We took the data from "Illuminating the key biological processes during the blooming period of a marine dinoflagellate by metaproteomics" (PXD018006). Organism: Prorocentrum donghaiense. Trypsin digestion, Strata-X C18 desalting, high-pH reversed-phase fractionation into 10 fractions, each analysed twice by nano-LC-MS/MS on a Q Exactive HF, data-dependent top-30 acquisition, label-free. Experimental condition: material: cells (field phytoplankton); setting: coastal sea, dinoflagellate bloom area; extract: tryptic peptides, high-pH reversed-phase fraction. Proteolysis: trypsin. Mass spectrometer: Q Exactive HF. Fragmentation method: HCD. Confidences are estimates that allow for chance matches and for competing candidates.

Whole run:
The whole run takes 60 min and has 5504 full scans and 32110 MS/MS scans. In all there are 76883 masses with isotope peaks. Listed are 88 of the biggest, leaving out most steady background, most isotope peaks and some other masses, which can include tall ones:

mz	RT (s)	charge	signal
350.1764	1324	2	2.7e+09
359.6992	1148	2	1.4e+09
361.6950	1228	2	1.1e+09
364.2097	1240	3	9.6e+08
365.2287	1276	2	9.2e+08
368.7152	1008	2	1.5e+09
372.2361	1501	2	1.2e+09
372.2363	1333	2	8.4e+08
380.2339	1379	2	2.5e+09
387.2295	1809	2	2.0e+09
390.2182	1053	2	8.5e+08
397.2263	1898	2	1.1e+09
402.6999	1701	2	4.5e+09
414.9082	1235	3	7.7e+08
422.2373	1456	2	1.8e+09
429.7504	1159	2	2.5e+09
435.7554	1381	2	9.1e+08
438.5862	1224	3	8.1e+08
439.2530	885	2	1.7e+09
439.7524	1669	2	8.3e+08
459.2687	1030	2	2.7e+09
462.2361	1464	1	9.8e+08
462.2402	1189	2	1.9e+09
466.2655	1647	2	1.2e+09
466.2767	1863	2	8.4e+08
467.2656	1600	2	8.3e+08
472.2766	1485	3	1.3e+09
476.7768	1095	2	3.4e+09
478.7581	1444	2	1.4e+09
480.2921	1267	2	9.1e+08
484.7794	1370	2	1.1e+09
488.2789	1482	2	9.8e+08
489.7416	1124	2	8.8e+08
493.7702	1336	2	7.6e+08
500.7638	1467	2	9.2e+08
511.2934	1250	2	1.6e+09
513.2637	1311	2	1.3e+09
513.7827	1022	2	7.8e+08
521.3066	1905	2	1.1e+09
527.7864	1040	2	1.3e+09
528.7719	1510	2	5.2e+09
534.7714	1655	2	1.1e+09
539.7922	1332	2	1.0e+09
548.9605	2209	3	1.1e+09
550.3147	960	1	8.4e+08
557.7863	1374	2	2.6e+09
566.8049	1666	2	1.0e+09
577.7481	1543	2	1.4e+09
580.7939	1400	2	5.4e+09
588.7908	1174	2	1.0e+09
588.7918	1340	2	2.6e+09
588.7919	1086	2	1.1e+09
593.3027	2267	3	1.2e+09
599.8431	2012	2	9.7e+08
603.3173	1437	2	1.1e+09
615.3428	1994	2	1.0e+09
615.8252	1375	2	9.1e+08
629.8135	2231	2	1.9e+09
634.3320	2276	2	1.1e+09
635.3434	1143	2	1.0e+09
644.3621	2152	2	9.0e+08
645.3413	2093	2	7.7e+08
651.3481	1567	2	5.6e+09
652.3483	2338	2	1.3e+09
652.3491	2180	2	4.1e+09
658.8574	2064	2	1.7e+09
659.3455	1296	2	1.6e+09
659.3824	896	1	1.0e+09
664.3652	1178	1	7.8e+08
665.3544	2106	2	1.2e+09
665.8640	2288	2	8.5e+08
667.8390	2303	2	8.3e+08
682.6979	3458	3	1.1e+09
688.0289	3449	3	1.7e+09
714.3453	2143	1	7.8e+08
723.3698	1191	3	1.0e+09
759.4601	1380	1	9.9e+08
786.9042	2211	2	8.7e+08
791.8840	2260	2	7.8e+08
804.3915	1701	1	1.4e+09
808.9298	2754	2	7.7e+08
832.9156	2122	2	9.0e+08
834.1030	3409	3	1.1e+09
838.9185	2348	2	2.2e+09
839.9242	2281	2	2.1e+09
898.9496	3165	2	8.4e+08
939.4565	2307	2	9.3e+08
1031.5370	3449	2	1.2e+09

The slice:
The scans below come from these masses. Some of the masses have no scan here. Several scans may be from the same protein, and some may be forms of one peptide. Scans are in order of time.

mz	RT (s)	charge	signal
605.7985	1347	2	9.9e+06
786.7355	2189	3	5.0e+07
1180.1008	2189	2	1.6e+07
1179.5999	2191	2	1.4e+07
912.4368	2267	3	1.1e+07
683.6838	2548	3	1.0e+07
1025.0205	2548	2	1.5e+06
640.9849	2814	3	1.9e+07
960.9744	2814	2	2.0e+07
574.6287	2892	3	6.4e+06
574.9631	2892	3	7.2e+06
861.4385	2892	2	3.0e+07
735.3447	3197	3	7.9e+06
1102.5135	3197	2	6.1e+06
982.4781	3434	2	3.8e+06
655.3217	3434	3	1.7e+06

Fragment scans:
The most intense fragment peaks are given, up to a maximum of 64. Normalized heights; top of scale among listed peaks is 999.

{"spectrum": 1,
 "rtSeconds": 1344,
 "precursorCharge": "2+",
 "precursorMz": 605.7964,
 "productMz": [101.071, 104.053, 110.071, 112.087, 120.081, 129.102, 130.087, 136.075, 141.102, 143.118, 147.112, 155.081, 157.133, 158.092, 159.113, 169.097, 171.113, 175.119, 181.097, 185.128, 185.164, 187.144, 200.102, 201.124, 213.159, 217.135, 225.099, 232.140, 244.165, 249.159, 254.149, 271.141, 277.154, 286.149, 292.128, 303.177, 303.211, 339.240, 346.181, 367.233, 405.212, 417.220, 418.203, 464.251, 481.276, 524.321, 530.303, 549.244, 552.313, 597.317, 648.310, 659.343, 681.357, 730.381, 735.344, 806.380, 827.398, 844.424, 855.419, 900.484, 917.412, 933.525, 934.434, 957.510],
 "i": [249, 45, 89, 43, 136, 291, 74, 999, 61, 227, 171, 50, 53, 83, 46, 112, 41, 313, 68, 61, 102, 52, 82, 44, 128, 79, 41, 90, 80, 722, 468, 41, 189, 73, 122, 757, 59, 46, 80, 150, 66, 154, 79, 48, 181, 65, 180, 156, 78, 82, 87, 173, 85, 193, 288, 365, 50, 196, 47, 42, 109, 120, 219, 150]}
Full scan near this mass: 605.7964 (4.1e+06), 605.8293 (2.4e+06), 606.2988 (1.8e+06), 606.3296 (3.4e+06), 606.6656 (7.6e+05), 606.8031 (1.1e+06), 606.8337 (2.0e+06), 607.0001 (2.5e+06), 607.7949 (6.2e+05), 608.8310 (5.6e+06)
Fragment assignments: 175.119 (y1); 303.177 (y2); 418.203 (y3); 549.244 (y4); 648.310 (y5); 735.344 (y6); 806.380 (y7); 934.434 (y8); 277.154 (b2); 405.212 (b3); 158.092 (y1-NH3); 286.149 (y2-NH3); 917.412 (y8-NH3); 249.159 (a2); 200.102 (QA internal); 292.128 (YQ internal); 101.071 (immonium Q); 104.053 (immonium M); 112.087 (immonium R-NH3); 136.075 (immonium Y)
Peptide: LYQASVMDQR
P(correct): 99%
Other possibilities: none in contention
From: NADP-dependent oxidoreductase domain-containing protein (PCOR1329_LOCUS298, A0ABN9P765, Prorocentrum cordatum)

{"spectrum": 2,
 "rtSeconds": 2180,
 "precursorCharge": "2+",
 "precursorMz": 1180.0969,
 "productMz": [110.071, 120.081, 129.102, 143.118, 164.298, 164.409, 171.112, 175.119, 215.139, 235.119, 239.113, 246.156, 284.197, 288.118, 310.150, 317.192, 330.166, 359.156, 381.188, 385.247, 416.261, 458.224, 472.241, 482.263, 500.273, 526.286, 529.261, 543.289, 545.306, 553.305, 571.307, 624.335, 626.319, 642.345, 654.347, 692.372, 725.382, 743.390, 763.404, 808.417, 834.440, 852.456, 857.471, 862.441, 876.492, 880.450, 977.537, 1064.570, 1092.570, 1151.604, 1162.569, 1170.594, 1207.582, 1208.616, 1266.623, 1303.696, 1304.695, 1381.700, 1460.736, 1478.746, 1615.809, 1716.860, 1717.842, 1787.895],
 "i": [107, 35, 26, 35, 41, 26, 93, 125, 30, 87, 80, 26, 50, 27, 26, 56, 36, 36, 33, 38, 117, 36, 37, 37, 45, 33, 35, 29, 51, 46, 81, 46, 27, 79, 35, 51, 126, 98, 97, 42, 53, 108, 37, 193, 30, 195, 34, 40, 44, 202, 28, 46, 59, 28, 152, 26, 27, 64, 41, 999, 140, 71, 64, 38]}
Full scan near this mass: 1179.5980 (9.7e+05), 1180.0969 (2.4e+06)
Fragment assignments: 175.119 (y1); 246.156 (y2); 317.192 (y3); 416.261 (y4); 545.306 (y5); 692.372 (y6); 763.404 (y7); 876.492 (y8); 977.537 (y9); 1064.570 (y10); 1151.604 (y11); 1266.623 (y12); 1092.570 (b11); 1170.594 (precursor-H2O(2+)); 310.150 (ATH internal); 359.156 (DAAT internal); 381.188 (AATH internal); 110.071 (immonium H); 120.081 (immonium F)
Peptide: TTVVDAATHPVDSSTIAFEVAAR with an M+1 precursor
P(correct): 99%
Other possibilities: none in contention
From: Elongation factor G (PCOR1329_LOCUS71859, A0ABN9WYW4, Prorocentrum cordatum)

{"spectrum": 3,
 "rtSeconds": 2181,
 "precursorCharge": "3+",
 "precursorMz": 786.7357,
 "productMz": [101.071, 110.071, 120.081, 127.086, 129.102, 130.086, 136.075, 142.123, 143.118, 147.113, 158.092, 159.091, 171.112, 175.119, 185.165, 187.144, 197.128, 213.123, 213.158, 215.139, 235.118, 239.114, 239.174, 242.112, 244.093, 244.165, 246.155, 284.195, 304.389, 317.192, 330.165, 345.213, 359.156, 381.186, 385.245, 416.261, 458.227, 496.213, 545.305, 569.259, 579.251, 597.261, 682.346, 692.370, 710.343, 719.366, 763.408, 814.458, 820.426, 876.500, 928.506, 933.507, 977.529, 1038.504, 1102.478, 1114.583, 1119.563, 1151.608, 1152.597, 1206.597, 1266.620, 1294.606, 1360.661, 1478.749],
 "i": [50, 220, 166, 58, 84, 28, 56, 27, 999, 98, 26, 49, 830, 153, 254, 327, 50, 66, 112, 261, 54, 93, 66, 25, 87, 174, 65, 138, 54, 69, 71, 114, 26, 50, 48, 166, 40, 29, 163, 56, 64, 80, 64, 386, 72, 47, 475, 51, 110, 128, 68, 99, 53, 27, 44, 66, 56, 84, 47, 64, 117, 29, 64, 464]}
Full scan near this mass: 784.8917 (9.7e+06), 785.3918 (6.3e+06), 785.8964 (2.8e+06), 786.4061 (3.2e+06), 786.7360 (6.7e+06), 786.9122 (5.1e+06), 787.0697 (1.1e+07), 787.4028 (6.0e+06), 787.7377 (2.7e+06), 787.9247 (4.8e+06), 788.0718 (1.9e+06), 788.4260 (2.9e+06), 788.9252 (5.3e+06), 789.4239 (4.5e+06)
Fragment assignments: 175.119 (y1); 246.155 (y2); 317.192 (y3); 416.261 (y4); 545.305 (y5); 692.370 (y6); 763.408 (y7); 876.500 (y8); 977.529 (y9); 1151.608 (y11); 1266.620 (y12); 719.366 (y21(3+)); 1294.606 (b13); 158.092 (y1-NH3); 359.156 (DAAT internal); 381.186 (AATH internal); 110.071 (immonium H); 120.081 (immonium F)
Peptide: TTVVDAATHPVDSSTIAFEVAAR
P(correct): 99%
Other possibilities: none in contention
From: Elongation factor G (PCOR1329_LOCUS71859, A0ABN9WYW4, Prorocentrum cordatum)

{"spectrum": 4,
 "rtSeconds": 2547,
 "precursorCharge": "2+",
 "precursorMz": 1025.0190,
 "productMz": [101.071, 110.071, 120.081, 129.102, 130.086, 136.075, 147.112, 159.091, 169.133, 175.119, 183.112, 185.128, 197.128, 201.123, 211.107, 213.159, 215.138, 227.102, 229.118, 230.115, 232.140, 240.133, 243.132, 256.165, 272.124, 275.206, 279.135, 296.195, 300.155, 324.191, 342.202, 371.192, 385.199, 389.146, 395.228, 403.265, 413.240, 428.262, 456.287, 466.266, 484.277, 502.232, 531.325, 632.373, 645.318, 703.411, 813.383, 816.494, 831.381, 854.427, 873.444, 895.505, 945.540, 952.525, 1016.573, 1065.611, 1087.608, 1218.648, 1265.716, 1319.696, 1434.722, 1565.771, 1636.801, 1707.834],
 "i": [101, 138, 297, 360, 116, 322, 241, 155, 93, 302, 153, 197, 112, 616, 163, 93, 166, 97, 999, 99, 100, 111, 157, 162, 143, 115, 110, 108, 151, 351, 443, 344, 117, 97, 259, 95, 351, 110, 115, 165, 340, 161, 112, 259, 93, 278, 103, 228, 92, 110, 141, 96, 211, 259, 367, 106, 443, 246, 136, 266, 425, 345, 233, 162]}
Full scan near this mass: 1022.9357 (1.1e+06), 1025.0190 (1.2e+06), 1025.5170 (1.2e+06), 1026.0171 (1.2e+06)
Fragment assignments: 147.112 (y1); 275.206 (y2); 403.265 (y3); 531.325 (y4); 632.373 (y5); 703.411 (y6); 816.494 (y7); 945.540 (y8); 1016.573 (y9); 1087.608 (y10); 1218.648 (y11); 1319.696 (y12); 1434.722 (y13); 1565.771 (y14); 1636.801 (y15); 1707.834 (y16); 854.427 (y16(2+)); 229.118 (b2); 342.202 (b3); 413.240 (b4); 484.277 (b5); 831.381 (b8); 129.102 (y1-H2O); 130.086 (y1-NH3); 211.107 (b2-H2O); 324.191 (b3-H2O); 395.228 (b4-H2O); 466.266 (b5-H2O); 813.383 (b8-H2O); 201.123 (a2); 185.128 (IA internal); 213.159 (VI internal); 215.138 (EL-CO internal); 230.115 (TQ internal); 243.132 (EL internal); 256.165 (IAA internal); 272.124 (AAE internal); 389.146 (AAMD internal); 101.071 (immonium Q)
Peptide: EVIAAMDTMAAELATQQKK
P(correct): 99%
Other possibilities: none in contention
From: NADP-dependent oxidoreductase domain-containing protein (PCOR1329_LOCUS298, A0ABN9P765, Prorocentrum cordatum)

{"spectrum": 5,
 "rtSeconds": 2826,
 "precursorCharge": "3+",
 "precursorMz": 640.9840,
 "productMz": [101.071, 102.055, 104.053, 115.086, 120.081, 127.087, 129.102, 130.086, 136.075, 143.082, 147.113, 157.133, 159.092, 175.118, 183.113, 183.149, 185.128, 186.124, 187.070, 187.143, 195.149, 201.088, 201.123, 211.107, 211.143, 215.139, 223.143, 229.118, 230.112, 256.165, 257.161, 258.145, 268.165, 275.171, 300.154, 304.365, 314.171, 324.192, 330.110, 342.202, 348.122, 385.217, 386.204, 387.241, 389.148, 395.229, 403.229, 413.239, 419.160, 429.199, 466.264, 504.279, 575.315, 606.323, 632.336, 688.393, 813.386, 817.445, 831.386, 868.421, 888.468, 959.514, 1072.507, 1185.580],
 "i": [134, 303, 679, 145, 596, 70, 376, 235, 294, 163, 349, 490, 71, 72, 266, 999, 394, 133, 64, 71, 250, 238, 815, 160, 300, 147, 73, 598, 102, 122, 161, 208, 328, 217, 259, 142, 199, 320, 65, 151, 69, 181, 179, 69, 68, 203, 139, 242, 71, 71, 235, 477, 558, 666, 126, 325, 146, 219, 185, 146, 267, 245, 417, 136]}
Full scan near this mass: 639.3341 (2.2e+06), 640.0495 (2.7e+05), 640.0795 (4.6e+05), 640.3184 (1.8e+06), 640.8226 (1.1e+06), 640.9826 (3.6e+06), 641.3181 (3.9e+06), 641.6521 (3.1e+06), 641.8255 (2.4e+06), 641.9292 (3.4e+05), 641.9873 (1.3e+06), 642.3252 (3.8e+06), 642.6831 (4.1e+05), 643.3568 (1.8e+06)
Against scan 4, this peptide measures about 128.09 Da lighter. Shared peaks include that scan's b2, b3, b4, b8 and y1. Moved by the same mass: that scan's y3 to 275.171 (y2 here), y4 to 403.229 (y3 here), y5 to 504.279 (y4 here), y6 to 575.315 (y5 here), y7 to 688.393 (y6 here).
Fragment assignments: 147.113 (y1); 275.171 (y2); 403.229 (y3); 504.279 (y4); 575.315 (y5); 688.393 (y6); 817.445 (y7); 959.514 (y9); 229.118 (b2); 342.202 (b3); 413.239 (b4); 831.386 (b8); 129.102 (y1-H2O); 130.086 (y1-NH3); 257.161 (y2-H2O); 258.145 (y2-NH3); 385.217 (y3-H2O); 386.204 (y3-NH3); 211.107 (b2-H2O); 324.192 (b3-H2O); 395.229 (b4-H2O); 466.264 (b5-H2O); 813.386 (b8-H2O); 102.055 (a1); 201.123 (a2); 115.086 (AA-CO internal); 143.082 (AA internal); 157.133 (IA-CO internal); 185.128 (IA internal); 201.088 (AE internal); 230.112 (TQ internal); 256.165 (IAA internal); 314.171 (AEL internal); 330.110 (MDT-H2O internal); 348.122 (MDT internal); 389.148 (AAMD internal); 419.160 (AMDT internal); 101.071 (immonium Q); 104.053 (immonium M)
Peptide: EVIAAMDTMAAELATQQK
P(correct): 99%
Other possibilities: none in contention
From: NADP-dependent oxidoreductase domain-containing protein (PCOR1329_LOCUS298, A0ABN9P765, Prorocentrum cordatum)

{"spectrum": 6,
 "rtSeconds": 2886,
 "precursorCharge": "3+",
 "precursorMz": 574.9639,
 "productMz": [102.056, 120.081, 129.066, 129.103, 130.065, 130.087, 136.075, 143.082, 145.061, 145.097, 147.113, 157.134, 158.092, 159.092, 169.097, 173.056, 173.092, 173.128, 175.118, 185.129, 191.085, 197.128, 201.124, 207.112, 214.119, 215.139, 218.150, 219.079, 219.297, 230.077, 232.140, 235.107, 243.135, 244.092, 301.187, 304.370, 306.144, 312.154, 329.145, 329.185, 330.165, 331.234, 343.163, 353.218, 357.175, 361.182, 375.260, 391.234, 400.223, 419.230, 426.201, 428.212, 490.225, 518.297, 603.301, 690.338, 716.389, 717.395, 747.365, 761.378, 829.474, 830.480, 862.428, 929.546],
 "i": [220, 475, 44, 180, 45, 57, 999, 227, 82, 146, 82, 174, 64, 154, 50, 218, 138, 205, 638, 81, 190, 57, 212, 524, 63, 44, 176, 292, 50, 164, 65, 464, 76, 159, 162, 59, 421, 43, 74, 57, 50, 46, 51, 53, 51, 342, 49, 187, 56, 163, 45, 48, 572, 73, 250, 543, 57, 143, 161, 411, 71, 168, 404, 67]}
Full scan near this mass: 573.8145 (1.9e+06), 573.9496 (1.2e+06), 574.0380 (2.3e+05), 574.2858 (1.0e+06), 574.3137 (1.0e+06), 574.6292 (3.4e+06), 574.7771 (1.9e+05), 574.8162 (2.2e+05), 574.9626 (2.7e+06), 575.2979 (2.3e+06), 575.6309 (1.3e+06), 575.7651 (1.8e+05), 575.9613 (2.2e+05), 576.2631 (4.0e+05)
Fragment assignments: 175.118 (y1); 361.182 (y3); 490.225 (y4); 690.338 (y6); 761.378 (y7); 862.428 (y8); 235.107 (b2); 306.144 (b3); 419.230 (b4); 518.297 (b5); 747.365 (b7); 158.092 (y1-NH3); 207.112 (a2); 391.234 (a4); 143.082 (AA internal); 145.097 (TA-CO internal); 157.134 (AI-CO internal); 173.092 (TA internal); 173.128 (SI-CO internal); 185.129 (AI internal); 197.128 (LT-H2O internal); 201.124 (SI internal); 214.119 (VN internal); 215.139 (LT internal); 230.077 (ND internal); 243.135 (IE internal); 312.154 (DLT-H2O internal); 329.145 (VND internal); 330.165 (DLT internal); 343.163 (NDL internal); 102.056 (immonium E); 136.075 (immonium Y)
Peptide: YAAIVNDLTASIEADR with an M+1 precursor
P(correct): 99%
Other possibilities: none in contention
From: NADP-dependent oxidoreductase domain-containing protein (PCOR1329_LOCUS298, A0ABN9P765, Prorocentrum cordatum)

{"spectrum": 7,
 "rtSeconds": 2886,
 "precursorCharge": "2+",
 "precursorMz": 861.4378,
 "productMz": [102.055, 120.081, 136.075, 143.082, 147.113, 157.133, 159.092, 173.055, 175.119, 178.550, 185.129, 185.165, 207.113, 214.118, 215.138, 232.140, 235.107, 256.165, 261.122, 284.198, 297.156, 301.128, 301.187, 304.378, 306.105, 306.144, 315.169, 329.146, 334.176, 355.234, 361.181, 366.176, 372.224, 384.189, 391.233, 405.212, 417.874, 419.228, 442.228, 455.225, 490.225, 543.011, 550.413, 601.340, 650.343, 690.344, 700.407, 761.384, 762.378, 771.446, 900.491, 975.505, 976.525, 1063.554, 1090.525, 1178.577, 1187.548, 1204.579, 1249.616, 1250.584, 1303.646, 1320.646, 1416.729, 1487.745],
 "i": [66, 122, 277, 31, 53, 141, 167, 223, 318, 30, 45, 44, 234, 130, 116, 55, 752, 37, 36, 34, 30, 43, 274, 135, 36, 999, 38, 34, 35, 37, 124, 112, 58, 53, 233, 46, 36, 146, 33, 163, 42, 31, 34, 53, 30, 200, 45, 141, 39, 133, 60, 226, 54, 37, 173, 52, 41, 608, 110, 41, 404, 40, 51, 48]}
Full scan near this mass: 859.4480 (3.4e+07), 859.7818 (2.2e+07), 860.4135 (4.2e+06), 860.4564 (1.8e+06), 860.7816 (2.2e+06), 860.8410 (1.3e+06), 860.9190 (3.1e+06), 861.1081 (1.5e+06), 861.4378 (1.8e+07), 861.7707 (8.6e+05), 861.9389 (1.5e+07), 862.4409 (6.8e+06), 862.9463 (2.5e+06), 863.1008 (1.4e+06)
Fragment assignments: 175.119 (y1); 361.181 (y3); 490.225 (y4); 690.344 (y6); 761.384 (y7); 975.505 (y9); 1204.579 (y11); 1303.646 (y12); 1416.729 (y13); 235.107 (b2); 306.144 (b3); 419.228 (b4); 1187.548 (y11-NH3); 207.113 (a2); 391.233 (a4); 143.082 (AA internal); 157.133 (AI-CO internal); 185.129 (AI internal); 214.118 (VN internal); 215.138 (LT internal); 256.165 (AAI internal); 284.198 (AIV internal); 329.146 (VND internal); 355.234 (AAIV internal); 442.228 (IVND internal); 102.055 (immonium E); 136.075 (immonium Y)
Peptide: YAAIVNDLTASIEADR
P(correct): 99%
Other possibilities: none in contention
From: NADP-dependent oxidoreductase domain-containing protein (PCOR1329_LOCUS298, A0ABN9P765, Prorocentrum cordatum)

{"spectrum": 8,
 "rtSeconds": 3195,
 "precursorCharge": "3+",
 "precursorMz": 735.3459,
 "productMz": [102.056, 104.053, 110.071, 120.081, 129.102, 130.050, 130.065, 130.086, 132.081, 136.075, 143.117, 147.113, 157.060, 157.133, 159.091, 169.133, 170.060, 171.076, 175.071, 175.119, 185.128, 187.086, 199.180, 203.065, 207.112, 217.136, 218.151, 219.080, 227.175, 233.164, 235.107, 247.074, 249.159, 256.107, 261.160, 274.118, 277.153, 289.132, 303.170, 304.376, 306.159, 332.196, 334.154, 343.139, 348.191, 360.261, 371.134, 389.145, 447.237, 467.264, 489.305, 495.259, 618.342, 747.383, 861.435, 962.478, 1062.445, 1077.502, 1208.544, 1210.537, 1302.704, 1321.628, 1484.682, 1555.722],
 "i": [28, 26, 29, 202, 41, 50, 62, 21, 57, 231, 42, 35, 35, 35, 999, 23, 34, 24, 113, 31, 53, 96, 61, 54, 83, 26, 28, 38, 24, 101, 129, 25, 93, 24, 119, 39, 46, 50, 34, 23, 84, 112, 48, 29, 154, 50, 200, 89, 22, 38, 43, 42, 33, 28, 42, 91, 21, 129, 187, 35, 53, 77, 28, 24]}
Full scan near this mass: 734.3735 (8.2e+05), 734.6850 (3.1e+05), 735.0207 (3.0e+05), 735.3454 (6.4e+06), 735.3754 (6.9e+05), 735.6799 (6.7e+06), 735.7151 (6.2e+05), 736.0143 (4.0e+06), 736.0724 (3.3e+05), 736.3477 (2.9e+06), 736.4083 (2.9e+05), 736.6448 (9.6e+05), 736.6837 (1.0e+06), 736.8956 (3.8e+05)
Fragment assignments: 147.113 (y1); 218.151 (y2); 360.261 (y3); 489.305 (y4); 618.342 (y5); 747.383 (y6); 861.435 (y7); 962.478 (y8); 1077.502 (y9); 1208.544 (y10); 1321.628 (y11); 1484.682 (y12); 1555.722 (y13); 203.065 (b2); 389.145 (b3); 129.102 (y1-H2O); 130.086 (y1-NH3); 371.134 (b3-H2O); 175.071 (a2); 157.133 (LA-CO internal); 185.128 (LA internal); 207.112 (AY-CO internal); 219.080 (MD-CO internal); 233.164 (FL-CO internal); 235.107 (AY internal); 247.074 (MD internal); 249.159 (YI-CO internal); 256.107 (SW-H2O internal); 261.160 (FL internal); 274.118 (SW internal); 277.153 (YI internal); 306.159 (WF-CO internal); 332.196 (FLA internal); 334.154 (WF internal); 348.191 (LAY internal); 447.237 (WFL internal); 495.259 (FLAY internal); 102.056 (immonium E); 104.053 (immonium M); 120.081 (immonium F); 136.075 (immonium Y); 159.091 (immonium W)
Peptide: DSWFLAYIMDTNEEEK(me)AK
P(correct): 85%
Other possibilities: none in contention
From: Tr-type G domain-containing protein (PCOR1329_LOCUS51254, A0ABN9USJ5, Prorocentrum cordatum)

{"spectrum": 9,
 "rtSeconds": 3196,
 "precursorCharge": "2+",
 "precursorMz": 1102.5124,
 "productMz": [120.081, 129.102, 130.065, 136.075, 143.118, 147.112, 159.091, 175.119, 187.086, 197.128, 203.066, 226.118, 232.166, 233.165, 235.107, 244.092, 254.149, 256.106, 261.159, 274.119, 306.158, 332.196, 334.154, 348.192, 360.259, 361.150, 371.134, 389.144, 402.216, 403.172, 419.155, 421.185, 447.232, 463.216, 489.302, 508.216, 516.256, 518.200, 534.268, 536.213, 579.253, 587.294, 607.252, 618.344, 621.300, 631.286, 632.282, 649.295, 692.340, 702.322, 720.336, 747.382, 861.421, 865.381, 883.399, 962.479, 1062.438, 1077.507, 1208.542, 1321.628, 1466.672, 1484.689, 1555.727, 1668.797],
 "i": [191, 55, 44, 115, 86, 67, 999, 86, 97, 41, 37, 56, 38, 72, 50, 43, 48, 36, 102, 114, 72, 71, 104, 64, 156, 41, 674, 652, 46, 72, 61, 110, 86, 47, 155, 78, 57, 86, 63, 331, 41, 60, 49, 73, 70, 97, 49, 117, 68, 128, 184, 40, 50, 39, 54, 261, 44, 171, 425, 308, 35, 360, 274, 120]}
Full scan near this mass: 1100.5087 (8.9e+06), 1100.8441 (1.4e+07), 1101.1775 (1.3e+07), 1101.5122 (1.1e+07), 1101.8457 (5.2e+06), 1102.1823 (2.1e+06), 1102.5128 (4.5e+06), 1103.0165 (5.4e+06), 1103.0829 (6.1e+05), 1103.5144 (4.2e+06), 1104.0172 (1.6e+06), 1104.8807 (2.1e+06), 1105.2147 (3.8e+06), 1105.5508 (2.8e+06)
The same neutral mass as scan 8, in a different charge state and at about the same time. Shared peaks include that scan's y6, y7, y8, y9, y10, y11, y12 and y13.
Fragment assignments: 147.112 (y1); 360.259 (y3); 489.302 (y4); 618.344 (y5); 747.382 (y6); 861.421 (y7); 962.479 (y8); 1077.507 (y9); 1208.542 (y10); 1321.628 (y11); 1484.689 (y12); 1555.727 (y13); 1668.797 (y14); 203.066 (b2); 389.144 (b3); 536.213 (b4); 649.295 (b5); 720.336 (b6); 883.399 (b7); 129.102 (y1-H2O); 1466.672 (y12-H2O); 371.134 (b3-H2O); 518.200 (b4-H2O); 631.286 (b5-H2O); 702.322 (b6-H2O); 865.381 (b7-H2O); 361.150 (a3); 508.216 (a4); 621.300 (a5); 692.340 (a6); 233.165 (FL-CO internal); 235.107 (AY internal); 244.092 (NE internal); 256.106 (SW-H2O internal); 261.159 (FL internal); 274.119 (SW internal); 306.158 (WF-CO internal); 332.196 (FLA internal); 334.154 (WF internal); 348.192 (LAY internal); 421.185 (SWF internal); 534.268 (SWFL internal); 120.081 (immonium F); 136.075 (immonium Y); 159.091 (immonium W)
Peptide: DSWFLAYIMDTNEEEK(me)AK
P(correct): 70%
Other possibilities: DSWFLAYIMDTNEEEKAK(me) - 5%
Same sequence; the site is what is uncertain.
From: Tr-type G domain-containing protein (PCOR1329_LOCUS51254, A0ABN9USJ5, Prorocentrum cordatum), if the peptide is right

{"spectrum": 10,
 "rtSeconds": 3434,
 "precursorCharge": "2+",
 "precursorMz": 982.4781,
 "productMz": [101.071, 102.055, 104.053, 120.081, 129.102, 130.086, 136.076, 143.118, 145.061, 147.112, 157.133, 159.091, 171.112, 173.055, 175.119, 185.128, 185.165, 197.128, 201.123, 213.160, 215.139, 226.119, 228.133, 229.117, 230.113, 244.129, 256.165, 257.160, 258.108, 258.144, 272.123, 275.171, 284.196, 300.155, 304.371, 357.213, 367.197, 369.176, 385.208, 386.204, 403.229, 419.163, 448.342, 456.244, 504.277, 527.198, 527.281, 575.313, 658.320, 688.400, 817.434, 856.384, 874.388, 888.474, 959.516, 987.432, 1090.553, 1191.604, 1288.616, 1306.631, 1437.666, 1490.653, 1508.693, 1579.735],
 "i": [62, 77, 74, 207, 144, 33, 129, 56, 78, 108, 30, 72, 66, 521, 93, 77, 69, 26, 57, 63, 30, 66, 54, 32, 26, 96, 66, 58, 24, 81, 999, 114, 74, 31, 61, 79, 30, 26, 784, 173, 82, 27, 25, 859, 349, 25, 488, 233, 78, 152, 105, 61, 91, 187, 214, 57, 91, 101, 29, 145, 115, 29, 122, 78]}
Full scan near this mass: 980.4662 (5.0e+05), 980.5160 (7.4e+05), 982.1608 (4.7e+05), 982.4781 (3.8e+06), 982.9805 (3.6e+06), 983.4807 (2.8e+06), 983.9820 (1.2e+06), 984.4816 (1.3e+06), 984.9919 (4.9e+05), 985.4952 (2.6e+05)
Against scan 5, the neutral mass is about 43.01 Da heavier. The peaks in common include that scan's y1, y2, y3, y4, y5, y6, y7 and y9. Moved by the same mass: that scan's b2 to 272.123, b3 to 385.208, b4 to 456.244, b8 to 874.388.
Fragment assignments: 147.112 (y1); 275.171 (y2); 403.229 (y3); 504.277 (y4); 575.313 (y5); 688.400 (y6); 817.434 (y7); 888.474 (y8); 959.516 (y9); 1090.553 (y10); 1191.604 (y11); 1306.631 (y12); 1437.666 (y13); 1508.693 (y14); 1579.735 (y15); 173.055 (b1); 272.123 (b2); 385.208 (b3); 456.244 (b4); 527.281 (b5); 658.320 (b6); 874.388 (b8); 129.102 (y1-H2O); 130.086 (y1-NH3); 257.160 (y2-H2O); 258.144 (y2-NH3); 386.204 (y3-NH3); 1288.616 (y12-H2O); 367.197 (b3-H2O); 856.384 (b8-H2O); 987.432 (b9-H2O); 145.061 (a1); 244.129 (a2); 357.213 (a3); 157.133 (IA-CO internal); 185.128 (IA internal); 185.165 (VI-CO internal); 213.160 (VI internal); 230.113 (TQ internal); 256.165 (IAA internal); 284.196 (VIA internal); 101.071 (immonium Q); 102.055 (immonium E); 104.053 (immonium M)
Peptide: (carb)-EVIAAMDTMAAELATQQK
P(correct): 90%
Other possibilities: none in contention
From: NADP-dependent oxidoreductase domain-containing protein (PCOR1329_LOCUS298, A0ABN9P765, Prorocentrum cordatum)

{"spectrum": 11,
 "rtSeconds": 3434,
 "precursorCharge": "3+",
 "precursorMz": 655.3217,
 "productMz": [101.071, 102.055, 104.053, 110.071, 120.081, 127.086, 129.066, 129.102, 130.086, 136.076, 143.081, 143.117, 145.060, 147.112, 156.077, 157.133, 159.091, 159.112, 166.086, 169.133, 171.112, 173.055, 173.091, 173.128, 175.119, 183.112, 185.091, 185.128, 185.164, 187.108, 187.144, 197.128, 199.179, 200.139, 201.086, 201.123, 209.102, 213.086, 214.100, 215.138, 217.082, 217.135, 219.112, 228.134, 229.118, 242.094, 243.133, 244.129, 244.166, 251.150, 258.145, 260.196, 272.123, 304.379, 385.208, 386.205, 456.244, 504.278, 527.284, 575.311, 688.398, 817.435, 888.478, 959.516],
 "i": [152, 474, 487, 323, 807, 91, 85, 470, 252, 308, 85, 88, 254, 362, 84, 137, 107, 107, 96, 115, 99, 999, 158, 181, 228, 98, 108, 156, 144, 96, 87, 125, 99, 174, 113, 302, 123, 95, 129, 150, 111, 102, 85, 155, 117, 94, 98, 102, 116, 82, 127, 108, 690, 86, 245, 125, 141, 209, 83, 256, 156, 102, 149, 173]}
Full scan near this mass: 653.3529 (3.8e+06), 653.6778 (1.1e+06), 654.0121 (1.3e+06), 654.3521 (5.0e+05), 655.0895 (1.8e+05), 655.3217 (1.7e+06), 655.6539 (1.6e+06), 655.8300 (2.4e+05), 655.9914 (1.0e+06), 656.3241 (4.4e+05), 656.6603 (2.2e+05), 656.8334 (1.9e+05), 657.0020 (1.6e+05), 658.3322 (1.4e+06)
The same neutral mass as scan 10, at another charge and at about the same time. Shared peaks include scan 10's b5, y1, y4, y5, y6, y7, y8 and y9.
Fragment assignments: 147.112 (y1); 504.278 (y4); 575.311 (y5); 688.398 (y6); 817.435 (y7); 888.478 (y8); 959.516 (y9); 173.055 (b1); 272.123 (b2); 385.208 (b3); 456.244 (b4); 527.284 (b5); 129.102 (y1-H2O); 130.086 (y1-NH3); 258.145 (y2-NH3); 386.205 (y3-NH3); 145.060 (a1); 244.129 (a2); 143.081 (AA internal); 157.133 (IA-CO internal); 173.091 (AT internal); 185.128 (IA internal); 201.086 (AE internal); 215.138 (EL-CO internal); 217.082 (DT internal); 243.133 (EL internal); 101.071 (immonium Q); 102.055 (immonium E); 104.053 (immonium M)
Peptide: (carb)-EVIAAMDTMAAELATQQK
P(correct): 90%
Other possibilities: none in contention
From: NADP-dependent oxidoreductase domain-containing protein (PCOR1329_LOCUS298, A0ABN9P765, Prorocentrum cordatum)

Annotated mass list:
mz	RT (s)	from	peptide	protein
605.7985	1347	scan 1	LYQASVMDQR	NADP-dependent oxidoreductase domain-containing protein (A0ABN9P765)
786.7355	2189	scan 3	TTVVDAATHPVDSSTIAFEVAAR	Elongation factor G (A0ABN9WYW4)
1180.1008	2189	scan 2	TTVVDAATHPVDSSTIAFEVAAR with an M+1 precursor	Elongation factor G (A0ABN9WYW4)
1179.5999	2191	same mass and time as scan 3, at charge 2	TTVVDAATHPVDSSTIAFEVAAR	Elongation factor G (A0ABN9WYW4)
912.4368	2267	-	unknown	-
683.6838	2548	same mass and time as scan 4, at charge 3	EVIAAMDTMAAELATQQKK	NADP-dependent oxidoreductase domain-containing protein (A0ABN9P765)
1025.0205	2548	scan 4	EVIAAMDTMAAELATQQKK	NADP-dependent oxidoreductase domain-containing protein (A0ABN9P765)
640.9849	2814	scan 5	EVIAAMDTMAAELATQQK	NADP-dependent oxidoreductase domain-containing protein (A0ABN9P765)
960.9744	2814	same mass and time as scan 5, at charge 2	EVIAAMDTMAAELATQQK	NADP-dependent oxidoreductase domain-containing protein (A0ABN9P765)
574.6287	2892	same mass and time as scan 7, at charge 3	YAAIVNDLTASIEADR	NADP-dependent oxidoreductase domain-containing protein (A0ABN9P765)
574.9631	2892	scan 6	YAAIVNDLTASIEADR with an M+1 precursor	NADP-dependent oxidoreductase domain-containing protein (A0ABN9P765)
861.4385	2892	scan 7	YAAIVNDLTASIEADR	NADP-dependent oxidoreductase domain-containing protein (A0ABN9P765)
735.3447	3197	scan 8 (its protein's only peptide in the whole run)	DSWFLAYIMDTNEEEK(me)AK	Tr-type G domain-containing protein (A0ABN9USJ5) (rests on one peptide)
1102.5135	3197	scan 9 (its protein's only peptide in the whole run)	DSWFLAYIMDTNEEEK(me)AK (uncertain)	Tr-type G domain-containing protein (A0ABN9USJ5), if the peptide is right (rests on one peptide)
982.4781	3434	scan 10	(carb)-EVIAAMDTMAAELATQQK	NADP-dependent oxidoreductase domain-containing protein (A0ABN9P765)
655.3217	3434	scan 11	(carb)-EVIAAMDTMAAELATQQK	NADP-dependent oxidoreductase domain-containing protein (A0ABN9P765)

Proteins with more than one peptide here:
- Scans 1, 4, 5, 6, 7, 10 and 11: 4 peptides of NADP-dependent oxidoreductase domain-containing protein (PCOR1329_LOCUS298, A0ABN9P765, Prorocentrum cordatum). These scans cover residues 420-438, 512-521 and 600-615 of its 994 residues.